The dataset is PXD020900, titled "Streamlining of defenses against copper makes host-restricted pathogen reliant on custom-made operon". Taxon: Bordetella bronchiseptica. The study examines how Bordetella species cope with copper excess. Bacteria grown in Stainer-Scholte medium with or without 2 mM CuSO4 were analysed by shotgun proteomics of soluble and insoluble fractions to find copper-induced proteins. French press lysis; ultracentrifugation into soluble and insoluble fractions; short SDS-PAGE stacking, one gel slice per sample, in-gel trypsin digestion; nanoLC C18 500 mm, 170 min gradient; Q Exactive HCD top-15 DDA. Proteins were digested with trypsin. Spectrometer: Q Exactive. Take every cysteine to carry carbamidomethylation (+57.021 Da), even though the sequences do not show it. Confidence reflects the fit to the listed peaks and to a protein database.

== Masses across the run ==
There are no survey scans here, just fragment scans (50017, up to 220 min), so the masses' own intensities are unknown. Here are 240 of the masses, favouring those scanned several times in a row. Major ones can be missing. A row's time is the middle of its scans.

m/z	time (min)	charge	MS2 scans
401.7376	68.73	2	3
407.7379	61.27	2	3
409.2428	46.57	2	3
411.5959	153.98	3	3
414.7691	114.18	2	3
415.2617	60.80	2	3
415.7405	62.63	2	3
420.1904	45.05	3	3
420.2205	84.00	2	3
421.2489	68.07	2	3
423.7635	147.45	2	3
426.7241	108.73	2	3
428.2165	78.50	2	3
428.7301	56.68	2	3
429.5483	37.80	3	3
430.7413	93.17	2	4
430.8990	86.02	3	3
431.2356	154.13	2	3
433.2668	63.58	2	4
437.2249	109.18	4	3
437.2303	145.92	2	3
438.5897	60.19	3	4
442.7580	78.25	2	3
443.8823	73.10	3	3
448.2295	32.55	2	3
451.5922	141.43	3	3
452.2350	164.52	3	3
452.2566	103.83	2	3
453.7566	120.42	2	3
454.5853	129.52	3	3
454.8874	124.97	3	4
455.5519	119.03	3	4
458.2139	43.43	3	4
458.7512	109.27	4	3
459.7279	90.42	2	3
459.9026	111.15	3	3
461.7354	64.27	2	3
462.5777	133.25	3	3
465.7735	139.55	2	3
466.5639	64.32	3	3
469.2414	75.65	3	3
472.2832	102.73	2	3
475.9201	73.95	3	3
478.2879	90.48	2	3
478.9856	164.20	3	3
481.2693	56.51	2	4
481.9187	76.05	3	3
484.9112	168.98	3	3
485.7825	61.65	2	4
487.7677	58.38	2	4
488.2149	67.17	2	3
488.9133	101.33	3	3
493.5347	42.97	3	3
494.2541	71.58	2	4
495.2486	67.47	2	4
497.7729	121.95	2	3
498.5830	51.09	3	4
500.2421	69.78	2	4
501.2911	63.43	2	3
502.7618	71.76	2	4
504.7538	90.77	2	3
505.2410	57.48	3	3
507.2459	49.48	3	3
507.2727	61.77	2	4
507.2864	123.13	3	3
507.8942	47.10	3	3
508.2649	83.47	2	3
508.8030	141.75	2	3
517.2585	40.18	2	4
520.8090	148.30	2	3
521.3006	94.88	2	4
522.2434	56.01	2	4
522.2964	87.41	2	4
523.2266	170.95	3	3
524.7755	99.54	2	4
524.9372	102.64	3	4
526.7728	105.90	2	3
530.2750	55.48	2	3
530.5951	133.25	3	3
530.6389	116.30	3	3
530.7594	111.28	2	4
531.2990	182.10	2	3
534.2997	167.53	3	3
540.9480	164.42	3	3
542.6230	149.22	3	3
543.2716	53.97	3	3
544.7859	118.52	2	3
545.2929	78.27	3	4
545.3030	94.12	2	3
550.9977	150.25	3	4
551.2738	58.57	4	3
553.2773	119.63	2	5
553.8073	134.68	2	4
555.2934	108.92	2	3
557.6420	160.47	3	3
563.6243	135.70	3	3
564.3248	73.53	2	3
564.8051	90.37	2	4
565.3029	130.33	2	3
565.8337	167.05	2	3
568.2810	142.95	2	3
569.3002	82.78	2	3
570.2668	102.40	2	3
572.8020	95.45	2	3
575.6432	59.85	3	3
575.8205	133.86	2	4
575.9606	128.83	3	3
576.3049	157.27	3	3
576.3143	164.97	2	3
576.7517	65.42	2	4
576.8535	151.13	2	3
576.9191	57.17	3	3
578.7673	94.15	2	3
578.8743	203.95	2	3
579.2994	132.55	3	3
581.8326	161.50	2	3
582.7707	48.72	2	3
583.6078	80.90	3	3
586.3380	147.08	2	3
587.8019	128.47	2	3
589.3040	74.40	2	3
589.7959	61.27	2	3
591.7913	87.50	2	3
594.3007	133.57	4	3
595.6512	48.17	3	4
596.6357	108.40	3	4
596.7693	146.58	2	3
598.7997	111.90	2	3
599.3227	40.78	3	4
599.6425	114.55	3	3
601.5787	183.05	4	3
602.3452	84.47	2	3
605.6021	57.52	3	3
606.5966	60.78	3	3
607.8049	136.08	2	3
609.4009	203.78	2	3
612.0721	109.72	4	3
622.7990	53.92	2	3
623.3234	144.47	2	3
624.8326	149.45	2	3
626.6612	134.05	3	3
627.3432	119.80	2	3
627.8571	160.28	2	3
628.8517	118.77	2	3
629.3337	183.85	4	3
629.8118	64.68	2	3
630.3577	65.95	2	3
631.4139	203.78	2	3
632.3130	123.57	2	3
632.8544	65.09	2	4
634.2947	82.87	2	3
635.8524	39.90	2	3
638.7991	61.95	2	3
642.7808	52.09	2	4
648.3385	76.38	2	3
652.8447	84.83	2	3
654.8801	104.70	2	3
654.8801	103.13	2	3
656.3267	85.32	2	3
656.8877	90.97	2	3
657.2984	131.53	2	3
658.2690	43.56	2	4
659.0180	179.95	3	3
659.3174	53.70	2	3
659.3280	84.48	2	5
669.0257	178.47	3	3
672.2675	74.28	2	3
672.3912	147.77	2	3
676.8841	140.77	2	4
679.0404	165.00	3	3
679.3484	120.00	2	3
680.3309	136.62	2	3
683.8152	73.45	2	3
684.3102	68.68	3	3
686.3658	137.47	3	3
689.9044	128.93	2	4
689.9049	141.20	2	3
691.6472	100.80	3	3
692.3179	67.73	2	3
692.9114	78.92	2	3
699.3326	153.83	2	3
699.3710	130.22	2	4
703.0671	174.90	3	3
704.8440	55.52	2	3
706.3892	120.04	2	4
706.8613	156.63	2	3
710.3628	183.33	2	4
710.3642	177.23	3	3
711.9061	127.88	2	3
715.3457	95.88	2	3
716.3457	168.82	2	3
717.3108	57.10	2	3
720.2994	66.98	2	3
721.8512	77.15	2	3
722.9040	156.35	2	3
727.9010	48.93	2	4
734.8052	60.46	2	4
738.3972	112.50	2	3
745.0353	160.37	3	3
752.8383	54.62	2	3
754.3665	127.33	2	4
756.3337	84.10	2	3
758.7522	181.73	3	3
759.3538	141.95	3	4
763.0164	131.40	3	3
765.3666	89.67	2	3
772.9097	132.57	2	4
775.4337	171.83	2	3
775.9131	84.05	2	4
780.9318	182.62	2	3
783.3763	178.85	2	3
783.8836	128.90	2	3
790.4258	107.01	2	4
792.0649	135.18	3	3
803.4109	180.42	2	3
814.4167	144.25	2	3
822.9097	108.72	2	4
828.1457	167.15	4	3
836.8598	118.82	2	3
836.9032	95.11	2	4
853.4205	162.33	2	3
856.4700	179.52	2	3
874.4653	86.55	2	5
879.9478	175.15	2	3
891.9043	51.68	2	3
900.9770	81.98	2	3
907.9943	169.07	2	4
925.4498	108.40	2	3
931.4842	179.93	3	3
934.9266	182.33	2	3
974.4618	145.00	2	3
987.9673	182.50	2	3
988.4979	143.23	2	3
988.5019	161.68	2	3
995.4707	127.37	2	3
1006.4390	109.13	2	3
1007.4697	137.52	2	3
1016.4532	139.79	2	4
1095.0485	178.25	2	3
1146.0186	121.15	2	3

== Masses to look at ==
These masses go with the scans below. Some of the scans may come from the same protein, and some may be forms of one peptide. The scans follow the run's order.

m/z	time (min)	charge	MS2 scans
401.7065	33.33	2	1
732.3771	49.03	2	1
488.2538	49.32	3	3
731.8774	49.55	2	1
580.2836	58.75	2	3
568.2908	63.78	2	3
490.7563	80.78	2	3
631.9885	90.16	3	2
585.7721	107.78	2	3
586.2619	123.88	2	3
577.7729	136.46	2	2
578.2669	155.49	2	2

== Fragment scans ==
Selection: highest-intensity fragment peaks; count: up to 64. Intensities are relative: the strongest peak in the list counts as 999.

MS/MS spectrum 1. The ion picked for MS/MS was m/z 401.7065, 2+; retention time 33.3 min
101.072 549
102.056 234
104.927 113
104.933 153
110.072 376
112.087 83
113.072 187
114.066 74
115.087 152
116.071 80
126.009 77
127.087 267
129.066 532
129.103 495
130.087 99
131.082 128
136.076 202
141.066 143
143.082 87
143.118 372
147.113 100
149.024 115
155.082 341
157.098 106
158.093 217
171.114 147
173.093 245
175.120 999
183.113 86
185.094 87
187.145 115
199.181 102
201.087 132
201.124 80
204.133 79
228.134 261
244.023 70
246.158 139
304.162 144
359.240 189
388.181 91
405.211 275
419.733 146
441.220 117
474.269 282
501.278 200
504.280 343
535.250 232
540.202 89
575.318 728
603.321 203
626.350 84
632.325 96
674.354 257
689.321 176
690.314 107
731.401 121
Plausible peptides:
  GAAEDIAR 0.95
Ions assigned: 175.120: y1, 101.072: a2, 129.066: b2, 474.269: y4, 674.354: y6, 102.056: imm. E, 158.093: y1-NH3, 603.321: y5, 359.240: y3, 246.158: y2, 112.087: imm. R-NH3

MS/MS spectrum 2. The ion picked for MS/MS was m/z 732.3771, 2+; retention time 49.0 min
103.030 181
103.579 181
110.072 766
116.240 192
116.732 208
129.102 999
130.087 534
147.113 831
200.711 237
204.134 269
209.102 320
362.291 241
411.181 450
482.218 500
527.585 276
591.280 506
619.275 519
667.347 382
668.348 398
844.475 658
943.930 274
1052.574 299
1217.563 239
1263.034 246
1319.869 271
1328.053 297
Plausible peptides:
  ICHAHPTLSEAVK isolated at M+1 0.90
Ions assigned: 129.102: y1-H2O, 147.113: y1, 110.072: imm. H, 844.475: y8, 130.087: y1-NH3, 619.275: b5, 591.280: a5, 482.218: b4, 411.181: b3, 209.102: HA internal, 1052.574: y10, 1217.563: b11

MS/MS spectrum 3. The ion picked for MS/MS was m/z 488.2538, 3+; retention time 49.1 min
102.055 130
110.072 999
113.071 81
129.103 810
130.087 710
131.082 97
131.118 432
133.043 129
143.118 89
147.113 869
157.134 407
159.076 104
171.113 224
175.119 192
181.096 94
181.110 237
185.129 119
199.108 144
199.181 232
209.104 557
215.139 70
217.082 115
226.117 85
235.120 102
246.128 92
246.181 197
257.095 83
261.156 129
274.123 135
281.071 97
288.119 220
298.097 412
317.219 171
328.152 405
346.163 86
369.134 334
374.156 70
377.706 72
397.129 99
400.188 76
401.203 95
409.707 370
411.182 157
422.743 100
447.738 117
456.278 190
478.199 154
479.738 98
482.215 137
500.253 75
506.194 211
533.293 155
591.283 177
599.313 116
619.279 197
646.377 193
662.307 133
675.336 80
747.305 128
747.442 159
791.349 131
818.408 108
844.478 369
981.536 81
Plausible peptides:
  ICHAHPTLSEAVK 0.99
Ions assigned: 110.072: imm. H, 147.113: y1, 129.103: y1-H2O, 130.087: y1-NH3, 844.478: y8, 369.134: CHA internal, 288.119: SEA internal, 506.194: CHAH internal, 619.279: b5, 246.181: y2, 646.377: y6, 591.283: a5, 317.219: y3, 411.182: b3, 533.293: y5, 482.215: b4, 274.123: b2, 102.055: imm. E, 133.043: imm. C(cam), 422.743: y8^2, 401.203: LSEA internal, 246.128: a2, 346.163: HAH internal, 981.536: y9, 675.336: y12^2, 400.188: b7-H2O^2

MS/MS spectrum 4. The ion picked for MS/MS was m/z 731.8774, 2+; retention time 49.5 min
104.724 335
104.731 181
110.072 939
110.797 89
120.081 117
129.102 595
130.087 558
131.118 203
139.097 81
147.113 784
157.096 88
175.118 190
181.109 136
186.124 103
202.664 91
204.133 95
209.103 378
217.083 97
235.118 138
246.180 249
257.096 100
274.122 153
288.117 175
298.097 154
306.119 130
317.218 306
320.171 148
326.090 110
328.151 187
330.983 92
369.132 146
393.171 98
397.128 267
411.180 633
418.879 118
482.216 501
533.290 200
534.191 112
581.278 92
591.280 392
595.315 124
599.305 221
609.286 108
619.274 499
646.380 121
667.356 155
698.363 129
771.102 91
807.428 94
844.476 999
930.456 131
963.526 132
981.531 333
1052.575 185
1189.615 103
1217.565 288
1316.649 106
Same neutral mass as scan 3, at another charge and at about the same time. The peaks in common include that scan's b5, y1, y2, y3, y5, y6, y8 and y9.
Plausible peptides:
  ICHAHPTLSEAVK 0.99
Ions assigned: 844.476: y8, 110.072: imm. H, 147.113: y1, 411.180: b3, 129.102: y1-H2O, 130.087: y1-NH3, 482.216: b4, 619.274: b5, 591.280: a5, 209.103: HA internal, 981.531: y9, 317.218: y3, 1217.565: b11, 246.180: y2, 599.305: PTLSEA internal, 533.290: y5, 1052.575: y10, 288.117: SEA internal, 298.097: CH internal, 274.122: b2, 369.132: CHA internal, 235.118: HP internal, 181.109: HA-CO internal, 963.526: y9-H2O, 930.456: b8, 595.315: y11^2, 646.380: y6, 609.286: b11^2, 1316.649: b12, 1189.615: y11, 393.171: b3-H2O, 217.083: SE internal

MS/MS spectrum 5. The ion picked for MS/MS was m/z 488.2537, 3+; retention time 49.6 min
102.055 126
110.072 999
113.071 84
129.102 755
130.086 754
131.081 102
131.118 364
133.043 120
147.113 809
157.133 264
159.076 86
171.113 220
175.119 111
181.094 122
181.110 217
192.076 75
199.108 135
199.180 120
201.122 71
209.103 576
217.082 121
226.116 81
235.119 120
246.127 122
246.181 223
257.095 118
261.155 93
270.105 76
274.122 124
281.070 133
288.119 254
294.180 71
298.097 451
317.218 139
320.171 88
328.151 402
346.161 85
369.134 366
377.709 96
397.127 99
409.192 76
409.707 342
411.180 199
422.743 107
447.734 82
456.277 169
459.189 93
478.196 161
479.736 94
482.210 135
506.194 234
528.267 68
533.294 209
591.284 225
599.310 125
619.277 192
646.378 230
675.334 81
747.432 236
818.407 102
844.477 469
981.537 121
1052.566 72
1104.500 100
The same precursor as scan 3. Shared peaks include that scan's y2, y3, y5, y6, y8, y8^2, y9 and y12^2.
Plausible peptides:
  ICHAHPTLSEAVK 0.99
Ions assigned: 110.072: imm. H, 147.113: y1, 129.102: y1-H2O, 130.086: y1-NH3, 844.477: y8, 369.134: CHA internal, 288.119: SEA internal, 747.432: y7, 506.194: CHAH internal, 646.378: y6, 591.284: a5, 246.181: y2, 533.294: y5, 411.180: b3, 619.277: b5, 317.218: y3, 102.055: imm. E, 274.122: b2, 246.127: a2, 981.537: y9, 133.043: imm. C(cam), 422.743: y8^2, 346.161: HAH internal, 675.334: y12^2, 409.192: b7^2, 1052.566: y10, 528.267: PTLSE internal

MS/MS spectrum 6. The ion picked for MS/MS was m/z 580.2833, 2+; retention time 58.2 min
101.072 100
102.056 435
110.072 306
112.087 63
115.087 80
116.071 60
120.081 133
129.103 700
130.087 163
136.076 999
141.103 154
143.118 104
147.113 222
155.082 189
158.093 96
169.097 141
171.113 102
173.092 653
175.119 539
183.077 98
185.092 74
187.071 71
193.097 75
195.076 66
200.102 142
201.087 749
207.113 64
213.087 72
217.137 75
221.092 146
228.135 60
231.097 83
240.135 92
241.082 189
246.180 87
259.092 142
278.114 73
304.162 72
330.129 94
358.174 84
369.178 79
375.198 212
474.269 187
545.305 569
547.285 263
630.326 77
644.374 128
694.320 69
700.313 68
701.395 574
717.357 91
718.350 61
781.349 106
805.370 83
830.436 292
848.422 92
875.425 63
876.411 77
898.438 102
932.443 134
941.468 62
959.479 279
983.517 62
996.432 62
Plausible peptides:
  AEEEGVAVAER 0.99
Ions assigned: 201.087: b2, 173.092: a2, 701.395: y7, 545.305: y5, 175.119: y1, 102.056: imm. E, 830.436: y8, 959.479: y9, 375.198: y3, 241.082: EE-H2O internal, 474.269: y4, 259.092: EE internal, 644.374: y6, 143.118: VA-CO internal, 171.113: VA internal, 183.077: b2-H2O, 158.093: y1-NH3, 330.129: b3, 358.174: y3-NH3, 231.097: EE-CO internal, 304.162: y2, 187.071: EG internal, 112.087: imm. R-NH3, 941.468: y9-H2O, 228.135: GVA internal

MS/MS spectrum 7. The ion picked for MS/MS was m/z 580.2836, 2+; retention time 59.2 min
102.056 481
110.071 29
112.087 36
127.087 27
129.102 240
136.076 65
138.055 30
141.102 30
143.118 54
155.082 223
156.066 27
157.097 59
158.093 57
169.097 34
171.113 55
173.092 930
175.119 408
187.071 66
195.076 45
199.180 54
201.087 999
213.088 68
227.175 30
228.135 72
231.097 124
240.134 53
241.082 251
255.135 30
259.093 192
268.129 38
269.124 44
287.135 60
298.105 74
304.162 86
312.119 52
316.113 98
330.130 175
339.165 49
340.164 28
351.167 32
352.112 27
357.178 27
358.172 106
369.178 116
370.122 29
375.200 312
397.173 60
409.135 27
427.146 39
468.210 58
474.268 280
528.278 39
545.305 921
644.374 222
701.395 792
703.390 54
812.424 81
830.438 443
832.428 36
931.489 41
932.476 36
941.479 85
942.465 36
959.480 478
Same precursor as scan 6. Shared peaks include that scan's y2, y3, y4, y5, y6, y7, y8 and y9.
Plausible peptides:
  AEEEGVAVAER 0.99
Ions assigned: 201.087: b2, 173.092: a2, 545.305: y5, 701.395: y7, 102.056: imm. E, 959.480: y9, 830.438: y8, 175.119: y1, 375.200: y3, 474.268: y4, 241.082: EE-H2O internal, 129.102: GV-CO internal, 644.374: y6, 259.093: EE internal, 330.130: b3, 231.097: EE-CO internal, 358.172: y3-NH3, 316.113: EEG internal, 304.162: y2, 812.424: y8-H2O, 298.105: EEG-H2O internal, 228.135: GVA internal, 187.071: EG internal, 287.135: y2-NH3, 157.097: GV internal, 158.093: y1-NH3, 171.113: VA internal, 143.118: VA-CO internal, 312.119: b3-H2O, 528.278: y5-NH3, 112.087: imm. R-NH3, 357.178: EGVA internal

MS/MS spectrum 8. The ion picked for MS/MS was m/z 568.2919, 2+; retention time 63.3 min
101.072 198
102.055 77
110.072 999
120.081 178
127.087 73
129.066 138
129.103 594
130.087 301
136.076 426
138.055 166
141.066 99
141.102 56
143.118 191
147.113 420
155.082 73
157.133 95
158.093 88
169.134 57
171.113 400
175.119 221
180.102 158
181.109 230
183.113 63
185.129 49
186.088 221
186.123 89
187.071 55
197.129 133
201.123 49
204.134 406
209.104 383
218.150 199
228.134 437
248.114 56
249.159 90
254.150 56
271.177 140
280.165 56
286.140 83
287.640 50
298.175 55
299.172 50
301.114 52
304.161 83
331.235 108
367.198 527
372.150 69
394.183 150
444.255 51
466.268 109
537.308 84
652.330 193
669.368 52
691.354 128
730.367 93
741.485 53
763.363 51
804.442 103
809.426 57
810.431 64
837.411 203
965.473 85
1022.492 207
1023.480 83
Plausible peptides:
  LGGAGQDAVYGK 0.99
Ions assigned: 129.103: y1-H2O, 367.198: y3, 228.134: b3, 136.076: imm. Y, 147.113: y1, 204.134: y2, 171.113: b2, 130.087: y1-NH3, 186.088: GGA internal, 1022.492: y11, 837.411: y8, 101.072: imm. Q, 652.330: y6, 143.118: a2, 271.177: a4, 466.268: y4, 186.123: y2-H2O, 965.473: y10, 537.308: y5, 286.140: DAV internal, 372.150: AGQD internal, 301.114: GQD internal, 763.363: y7-NH3, 299.172: b4

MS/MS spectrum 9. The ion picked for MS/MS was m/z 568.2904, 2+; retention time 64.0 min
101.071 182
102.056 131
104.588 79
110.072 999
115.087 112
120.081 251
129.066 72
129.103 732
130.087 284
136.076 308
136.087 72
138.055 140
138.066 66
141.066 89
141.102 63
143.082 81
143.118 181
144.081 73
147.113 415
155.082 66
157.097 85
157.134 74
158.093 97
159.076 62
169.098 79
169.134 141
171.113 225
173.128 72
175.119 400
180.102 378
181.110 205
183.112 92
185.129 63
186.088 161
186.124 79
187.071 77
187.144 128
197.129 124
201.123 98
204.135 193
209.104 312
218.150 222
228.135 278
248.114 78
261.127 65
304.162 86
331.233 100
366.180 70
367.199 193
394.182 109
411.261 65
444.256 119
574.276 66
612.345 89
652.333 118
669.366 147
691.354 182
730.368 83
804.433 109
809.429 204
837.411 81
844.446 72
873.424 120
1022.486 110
The same precursor as scan 8. Shared peaks include that scan's b2, b3, y1, y2, y3, y6, y8 and y11.
Plausible peptides:
  LGGAGQDAVYGK 0.99
Ions assigned: 129.103: y1-H2O, 147.113: y1, 136.076: imm. Y, 130.087: y1-NH3, 228.135: b3, 171.113: b2, 204.135: y2, 367.199: y3, 101.071: imm. Q, 143.118: a2, 186.088: GGA internal, 652.333: y6, 1022.486: y11, 837.411: y8, 186.124: y2-H2O
Likely co-fragmented peptide: HAGQPTVILAK (2+), giving 209.104: b2, 218.150: y2, 331.233: y3, 394.182: b4, 691.354: b7, 804.433: b8

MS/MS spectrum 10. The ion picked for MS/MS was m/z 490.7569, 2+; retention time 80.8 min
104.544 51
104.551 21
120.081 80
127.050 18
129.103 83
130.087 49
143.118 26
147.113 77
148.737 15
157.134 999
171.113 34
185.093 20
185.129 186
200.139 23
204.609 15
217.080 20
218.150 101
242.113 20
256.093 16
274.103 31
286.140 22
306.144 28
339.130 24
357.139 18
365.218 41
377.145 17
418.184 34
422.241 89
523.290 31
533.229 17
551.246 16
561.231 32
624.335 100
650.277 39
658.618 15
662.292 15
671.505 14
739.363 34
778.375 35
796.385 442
Plausible peptides:
  ALGDTTGFAK 0.99
Ions assigned: 157.134: a2, 796.385: y8, 185.129: b2, 218.150: y2, 624.335: y6, 422.241: y4, 129.103: y1-H2O, 120.081: imm. F, 147.113: y1, 130.087: y1-NH3, 365.218: y3, 778.375: y8-H2O, 739.363: y7, 171.113: LG internal, 523.290: y5, 274.103: GDT internal, 306.144: TGF internal, 143.118: LG-CO internal, 200.139: y2-H2O, 286.140: LGD internal, 217.080: DT internal, 256.093: GDT-H2O internal

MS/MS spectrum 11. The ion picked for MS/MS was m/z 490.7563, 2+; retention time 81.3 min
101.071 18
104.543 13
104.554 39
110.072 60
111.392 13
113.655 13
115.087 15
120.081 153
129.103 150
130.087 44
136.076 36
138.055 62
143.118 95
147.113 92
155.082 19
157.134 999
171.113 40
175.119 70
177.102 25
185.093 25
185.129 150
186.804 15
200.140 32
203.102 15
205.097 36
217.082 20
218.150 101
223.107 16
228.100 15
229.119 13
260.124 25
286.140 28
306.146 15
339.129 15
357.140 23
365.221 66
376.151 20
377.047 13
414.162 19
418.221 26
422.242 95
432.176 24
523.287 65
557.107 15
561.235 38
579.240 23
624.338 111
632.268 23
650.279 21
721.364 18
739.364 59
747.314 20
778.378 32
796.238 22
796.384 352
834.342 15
Same precursor as scan 10. Shared peaks include that scan's y1, y2, y3, y4, y5, y6, y7 and y8.
Plausible peptides:
  ALGDTTGFAK 0.99
Ions assigned: 157.134: a2, 796.384: y8, 120.081: imm. F, 185.129: b2, 129.103: y1-H2O, 624.338: y6, 218.150: y2, 422.242: y4, 143.118: LG-CO internal, 147.113: y1, 365.221: y3, 523.287: y5, 739.364: y7, 130.087: y1-NH3, 171.113: LG internal, 205.097: GF internal, 200.140: y2-H2O, 778.378: y8-H2O, 286.140: LGD internal, 185.093: TT-H2O internal, 260.124: TTG internal, 177.102: GF-CO internal, 217.082: DT internal, 306.146: TGF internal, 203.102: TT internal

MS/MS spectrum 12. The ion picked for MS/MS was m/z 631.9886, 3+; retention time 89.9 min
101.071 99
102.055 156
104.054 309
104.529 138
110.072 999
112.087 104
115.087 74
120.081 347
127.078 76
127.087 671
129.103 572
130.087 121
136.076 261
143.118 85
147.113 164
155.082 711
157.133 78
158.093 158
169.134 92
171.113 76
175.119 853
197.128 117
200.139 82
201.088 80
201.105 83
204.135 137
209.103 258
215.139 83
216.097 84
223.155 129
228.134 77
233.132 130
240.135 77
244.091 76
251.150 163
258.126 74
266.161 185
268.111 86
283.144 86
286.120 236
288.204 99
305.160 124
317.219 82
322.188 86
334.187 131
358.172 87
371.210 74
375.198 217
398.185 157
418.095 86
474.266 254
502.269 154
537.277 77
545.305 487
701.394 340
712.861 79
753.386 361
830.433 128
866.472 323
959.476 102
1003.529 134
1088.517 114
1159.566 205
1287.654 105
Compared with scan 7, the neutral mass is about 734.39 Da heavier. The peaks in common include that scan's y1, y3, y4, y5, y7, y8 and y9.
Plausible peptides:
  GPMLAHKAEEEGVAVAER 0.99
Ions assigned: 110.072: imm. H, 175.119: y1, 155.082: b2, 127.087: a2, 545.305: y5, 701.394: y7, 104.054: imm. M, 209.103: AH internal, 474.266: y4, 286.120: b3, 375.198: y3, 1159.566: y11, 266.161: HK internal, 158.093: y1-NH3, 102.055: imm. E, 830.433: y8, 1088.517: y10, 1287.654: y12, 112.087: imm. R-NH3, 959.476: y9, 358.172: y3-NH3, 322.188: LAH internal, 268.111: b3-H2O, 143.118: VA-CO internal, 200.139: KA internal, 201.088: AE internal, 712.861: y13^2, 228.134: GVA internal, 171.113: VA internal, 258.126: a3

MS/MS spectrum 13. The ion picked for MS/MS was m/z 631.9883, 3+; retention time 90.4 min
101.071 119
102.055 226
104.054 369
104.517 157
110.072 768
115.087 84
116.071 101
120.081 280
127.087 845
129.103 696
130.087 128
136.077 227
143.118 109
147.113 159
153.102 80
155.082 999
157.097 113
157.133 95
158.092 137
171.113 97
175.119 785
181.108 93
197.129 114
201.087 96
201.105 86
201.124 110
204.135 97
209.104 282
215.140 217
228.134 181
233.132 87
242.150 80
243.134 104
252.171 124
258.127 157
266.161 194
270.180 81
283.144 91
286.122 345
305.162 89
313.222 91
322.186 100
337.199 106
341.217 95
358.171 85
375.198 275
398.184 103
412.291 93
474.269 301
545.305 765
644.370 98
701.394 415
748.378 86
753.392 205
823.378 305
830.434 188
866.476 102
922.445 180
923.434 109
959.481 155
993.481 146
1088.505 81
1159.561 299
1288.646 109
Same precursor as scan 12. Recurring here: scan 12's y1, y3, y4, y5, y7, y8, y9 and y11.
Plausible peptides:
  GPMLAHKAEEEGVAVAER 0.99
Ions assigned: 155.082: b2, 127.087: a2, 175.119: y1, 110.072: imm. H, 545.305: y5, 129.103: GV-CO internal, 701.394: y7, 104.054: imm. M, 286.122: b3, 474.269: y4, 1159.561: y11, 209.104: AH internal, 375.198: y3, 102.055: imm. E, 266.161: HK internal, 830.434: y8, 228.134: GVA internal, 258.127: a3, 959.481: y9, 158.092: y1-NH3, 157.097: GV internal, 143.118: VA-CO internal, 337.199: AHK internal, 322.186: LAH internal, 644.370: y6, 171.113: VA internal, 201.087: AE internal, 341.217: VAVA internal, 181.108: AH-CO internal, 748.378: y14^2, 358.171: y3-NH3, 270.180: VAV internal, 242.150: AVA internal

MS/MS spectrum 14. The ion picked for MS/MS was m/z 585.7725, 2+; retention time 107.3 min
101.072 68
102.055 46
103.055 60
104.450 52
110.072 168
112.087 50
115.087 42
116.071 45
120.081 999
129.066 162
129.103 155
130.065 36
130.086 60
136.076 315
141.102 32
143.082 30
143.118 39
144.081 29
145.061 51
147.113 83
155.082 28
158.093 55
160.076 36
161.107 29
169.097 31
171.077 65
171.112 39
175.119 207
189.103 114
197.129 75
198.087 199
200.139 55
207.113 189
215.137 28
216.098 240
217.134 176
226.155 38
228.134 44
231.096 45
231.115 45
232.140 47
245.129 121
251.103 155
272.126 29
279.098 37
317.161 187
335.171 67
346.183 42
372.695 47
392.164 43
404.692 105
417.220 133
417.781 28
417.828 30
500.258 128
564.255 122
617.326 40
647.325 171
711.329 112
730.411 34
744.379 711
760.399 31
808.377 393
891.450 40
Plausible peptides:
  AGSFPFM[+15.9949]ANGR 0.99
Ions assigned: 120.081: imm. F, 744.379: y7-CH4SO, 808.377: y7, 216.098: b3, 175.119: y1, 198.087: b3-H2O, 217.134: FP-CO internal, 647.325: y6-CH4SO, 129.066: b2, 417.220: y4, 500.258: y5-CH4SO, 564.255: y5, 245.129: FP internal, 711.329: y6, 404.692: y7^2, 101.072: a2, 158.093: y1-NH3, 145.061: GS internal, 112.087: imm. R-NH3, 372.695: y7-CH4SO^2, 232.140: y2, 392.164: PFM[+15.9949] internal, 346.183: y3, 891.450: y8-CH4SO

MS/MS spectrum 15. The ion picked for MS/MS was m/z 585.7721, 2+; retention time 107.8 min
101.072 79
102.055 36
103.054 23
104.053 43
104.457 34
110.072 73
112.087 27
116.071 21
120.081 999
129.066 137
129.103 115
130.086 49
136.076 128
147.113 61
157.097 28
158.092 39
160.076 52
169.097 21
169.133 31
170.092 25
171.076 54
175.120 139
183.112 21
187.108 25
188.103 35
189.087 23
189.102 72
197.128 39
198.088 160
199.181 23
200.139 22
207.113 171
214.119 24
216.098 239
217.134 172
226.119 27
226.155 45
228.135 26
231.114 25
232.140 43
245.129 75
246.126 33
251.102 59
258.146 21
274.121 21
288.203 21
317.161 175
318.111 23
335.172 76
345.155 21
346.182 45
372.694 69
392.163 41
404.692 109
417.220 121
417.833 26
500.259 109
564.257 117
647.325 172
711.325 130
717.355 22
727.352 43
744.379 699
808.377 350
The same precursor as scan 14. The peaks in common include that scan's y1, y2, y3, y4, y5, y6, y7 and y7^2.
Plausible peptides:
  AGSFPFM[+15.9949]ANGR 0.99
Ions assigned: 120.081: imm. F, 744.379: y7-CH4SO, 808.377: y7, 216.098: b3, 647.325: y6-CH4SO, 217.134: FP-CO internal, 198.088: b3-H2O, 175.120: y1, 129.066: b2, 711.325: y6, 417.220: y4, 564.257: y5, 500.259: y5-CH4SO, 404.692: y7^2, 101.072: a2, 245.129: FP internal, 372.694: y7-CH4SO^2, 346.182: y3, 104.053: imm. M, 232.140: y2, 392.163: PFM[+15.9949] internal, 158.092: y1-NH3, 188.103: a3, 112.087: imm. R-NH3, 345.155: b4-H2O, 274.121: y5-NH3^2

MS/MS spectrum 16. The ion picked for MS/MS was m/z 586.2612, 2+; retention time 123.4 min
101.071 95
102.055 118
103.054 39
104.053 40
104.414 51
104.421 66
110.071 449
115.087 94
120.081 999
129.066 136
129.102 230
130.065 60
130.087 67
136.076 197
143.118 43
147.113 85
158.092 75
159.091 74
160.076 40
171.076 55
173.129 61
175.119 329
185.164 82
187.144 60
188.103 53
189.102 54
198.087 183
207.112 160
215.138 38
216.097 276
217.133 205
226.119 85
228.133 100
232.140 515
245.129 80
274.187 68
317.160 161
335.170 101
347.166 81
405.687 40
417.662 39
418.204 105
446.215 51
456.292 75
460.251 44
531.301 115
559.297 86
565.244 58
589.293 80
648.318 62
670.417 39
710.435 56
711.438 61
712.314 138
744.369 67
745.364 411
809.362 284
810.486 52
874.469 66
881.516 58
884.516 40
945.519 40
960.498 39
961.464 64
Against scan 14, the neutral mass is about 0.98 Da heavier. The peaks in common include that scan's b2, b3, y1 and y2. Shifted by that mass: that scan's y3 to 347.166, y4 to 418.204, y5 to 565.244, y6 to 712.314, y7 to 809.362.
Plausible peptides:
  AGSFPFM[+15.9949]AN[+0.9840]GR 0.99
Ions assigned: 120.081: imm. F, 232.140: y2, 745.364: y7-CH4SO, 175.119: y1, 809.362: y7, 216.097: b3, 217.133: FP-CO internal, 198.087: b3-H2O, 712.314: y6, 129.066: b2, 418.204: y4, 101.071: a2, 347.166: y3, 245.129: FP internal, 158.092: y1-NH3, 565.244: y5, 188.103: a3, 104.053: imm. M

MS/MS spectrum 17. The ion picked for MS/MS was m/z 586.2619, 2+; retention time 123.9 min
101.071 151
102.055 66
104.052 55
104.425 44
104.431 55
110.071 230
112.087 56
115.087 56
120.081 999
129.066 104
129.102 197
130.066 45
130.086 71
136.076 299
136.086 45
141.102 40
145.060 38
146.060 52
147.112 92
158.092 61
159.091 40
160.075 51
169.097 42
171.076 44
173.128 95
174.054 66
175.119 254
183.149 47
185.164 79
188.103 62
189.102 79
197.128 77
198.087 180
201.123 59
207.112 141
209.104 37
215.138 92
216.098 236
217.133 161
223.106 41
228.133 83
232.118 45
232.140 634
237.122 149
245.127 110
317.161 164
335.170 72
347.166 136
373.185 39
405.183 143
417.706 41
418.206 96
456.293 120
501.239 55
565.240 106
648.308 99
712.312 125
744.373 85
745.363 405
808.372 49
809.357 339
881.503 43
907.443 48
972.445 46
The same precursor as scan 16. Shared peaks include that scan's b3, y1, y2, y3, y4, y5, y6 and y7.
Plausible peptides:
  AGSFPFM[+15.9949]AN[+0.9840]GR 0.99
Ions assigned: 120.081: imm. F, 232.140: y2, 745.363: y7-CH4SO, 809.357: y7, 175.119: y1, 216.098: b3, 198.087: b3-H2O, 217.133: FP-CO internal, 101.071: a2, 405.183: y7^2, 347.166: y3, 712.312: y6, 245.127: FP internal, 565.240: y5, 129.066: b2, 648.308: y6-CH4SO, 418.206: y4, 188.103: a3, 158.092: y1-NH3, 112.087: imm. R-NH3, 501.239: y5-CH4SO, 104.052: imm. M, 373.185: y7-CH4SO^2, 145.060: GS internal

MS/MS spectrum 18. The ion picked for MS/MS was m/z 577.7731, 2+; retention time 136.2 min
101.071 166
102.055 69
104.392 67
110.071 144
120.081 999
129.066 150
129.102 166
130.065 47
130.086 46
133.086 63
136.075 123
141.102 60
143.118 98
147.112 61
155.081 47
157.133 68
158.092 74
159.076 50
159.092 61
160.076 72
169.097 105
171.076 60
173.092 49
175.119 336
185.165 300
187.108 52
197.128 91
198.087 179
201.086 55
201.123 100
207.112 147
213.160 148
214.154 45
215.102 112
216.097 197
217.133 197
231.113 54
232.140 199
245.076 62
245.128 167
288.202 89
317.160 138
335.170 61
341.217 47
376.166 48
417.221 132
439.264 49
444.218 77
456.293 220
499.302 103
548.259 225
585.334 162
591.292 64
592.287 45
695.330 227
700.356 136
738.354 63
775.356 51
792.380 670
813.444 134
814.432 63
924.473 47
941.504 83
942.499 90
Relative to scan 15, the neutral mass is about 16.00 Da lighter. Shared peaks include that scan's b2, b3, y1, y2 and y4. Moved by the same mass: that scan's y5 to 548.259, y6 to 695.330, y7 to 792.380.
Plausible peptides:
  AGSFPFMANGR 0.99
Ions assigned: 120.081: imm. F, 792.380: y7, 175.119: y1, 695.330: y6, 548.259: y5, 232.140: y2, 217.133: FP-CO internal, 216.097: b3, 198.087: b3-H2O, 245.128: FP internal, 101.071: a2, 129.066: b2, 417.221: y4, 158.092: y1-NH3, 775.356: y7-NH3, 376.166: PFM internal

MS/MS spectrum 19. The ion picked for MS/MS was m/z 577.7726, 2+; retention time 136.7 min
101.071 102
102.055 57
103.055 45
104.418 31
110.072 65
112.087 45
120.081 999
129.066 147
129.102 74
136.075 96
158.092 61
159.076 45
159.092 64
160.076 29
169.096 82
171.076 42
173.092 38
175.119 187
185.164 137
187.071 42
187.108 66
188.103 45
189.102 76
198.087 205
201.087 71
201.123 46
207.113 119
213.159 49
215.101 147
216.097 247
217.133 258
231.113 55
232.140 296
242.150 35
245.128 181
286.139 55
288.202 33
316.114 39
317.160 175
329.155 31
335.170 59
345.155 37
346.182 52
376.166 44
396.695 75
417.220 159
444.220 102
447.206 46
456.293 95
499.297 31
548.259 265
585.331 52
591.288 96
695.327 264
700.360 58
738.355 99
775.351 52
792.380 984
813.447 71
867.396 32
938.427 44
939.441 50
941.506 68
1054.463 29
The same precursor as scan 18. The peaks in common include that scan's b2, b3, y1, y2, y4, y5, y6 and y7.
Plausible peptides:
  AGSFPFMANGR 0.99
Ions assigned: 120.081: imm. F, 792.380: y7, 232.140: y2, 548.259: y5, 695.327: y6, 217.133: FP-CO internal, 216.097: b3, 198.087: b3-H2O, 175.119: y1, 245.128: FP internal, 417.220: y4, 129.066: b2, 101.071: a2, 396.695: y7^2, 158.092: y1-NH3, 346.182: y3, 775.351: y7-NH3, 939.441: y8, 447.206: PFMA internal, 188.103: a3, 112.087: imm. R-NH3, 376.166: PFM internal, 345.155: b4-H2O, 329.155: y3-NH3
Likely co-fragmented peptide: VIQIDEPAIR (2+), giving 213.159: b2, 288.202: y2, 456.293: y4, 585.331: y5, 700.360: y6, 813.447: y7, 941.506: y8

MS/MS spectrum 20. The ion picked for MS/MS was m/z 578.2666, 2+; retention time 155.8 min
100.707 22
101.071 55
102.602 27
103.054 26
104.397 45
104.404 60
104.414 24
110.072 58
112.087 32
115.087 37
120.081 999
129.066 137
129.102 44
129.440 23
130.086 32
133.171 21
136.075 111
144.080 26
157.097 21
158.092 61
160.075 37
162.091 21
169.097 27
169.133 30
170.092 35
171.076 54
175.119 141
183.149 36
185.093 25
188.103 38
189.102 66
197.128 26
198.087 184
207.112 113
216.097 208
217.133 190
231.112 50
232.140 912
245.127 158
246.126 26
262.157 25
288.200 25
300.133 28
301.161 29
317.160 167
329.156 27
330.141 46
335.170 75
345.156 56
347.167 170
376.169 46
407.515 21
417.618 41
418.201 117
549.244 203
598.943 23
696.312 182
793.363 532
Compared with scan 18, the neutral mass is about 0.99 Da heavier. The peaks in common include that scan's b2, b3, y1 and y2. Shifted by that mass: that scan's y4 to 418.201, y5 to 549.244, y6 to 696.312, y7 to 793.363.
Plausible peptides:
  AGSFPFMAN[+0.9840]GR 0.99
Ions assigned: 120.081: imm. F, 232.140: y2, 793.363: y7, 216.097: b3, 549.244: y5, 217.133: FP-CO internal, 198.087: b3-H2O, 696.312: y6, 347.167: y3, 245.127: FP internal, 175.119: y1, 129.066: b2, 418.201: y4, 158.092: y1-NH3, 345.156: b4-H2O, 101.071: a2, 376.169: PFM internal, 330.141: y3-NH3, 188.103: a3, 112.087: imm. R-NH3, 329.156: y3-H2O

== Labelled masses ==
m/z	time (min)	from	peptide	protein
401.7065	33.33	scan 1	GAAEDIAR	odhL
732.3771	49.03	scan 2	ICHAHPTLSEAVK isolated at M+1	odhL
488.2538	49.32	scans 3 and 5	ICHAHPTLSEAVK	odhL
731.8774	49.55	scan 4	ICHAHPTLSEAVK	odhL
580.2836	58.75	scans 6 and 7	AEEEGVAVAER	odhL
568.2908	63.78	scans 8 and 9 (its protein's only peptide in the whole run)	LGGAGQDAVYGK	Pyridine nucleotide-disulfide oxidoreductase (A0ABR4RL28) (rests on one peptide)
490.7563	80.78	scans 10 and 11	ALGDTTGFAK	odhL
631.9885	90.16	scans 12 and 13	GPMLAHKAEEEGVAVAER	odhL
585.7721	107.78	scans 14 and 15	AGSFPFM[+15.9949]ANGR	odhL
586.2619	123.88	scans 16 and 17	AGSFPFM[+15.9949]AN[+0.9840]GR	odhL
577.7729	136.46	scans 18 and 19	AGSFPFMANGR	odhL
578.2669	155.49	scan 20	AGSFPFMAN[+0.9840]GR	odhL

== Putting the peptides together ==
- Scans 1, 2, 3, 4, 5, 6, 7, 10, 11, 12, 13, 14, 15, 16, 17, 18, 19 and 20: 6 peptides of Dihydrolipoyl dehydrogenase (odhL, A0A0H3LSC3). These scans cover residues 326-343, 385-395, 398-407 and 442-462 of its 475 residues.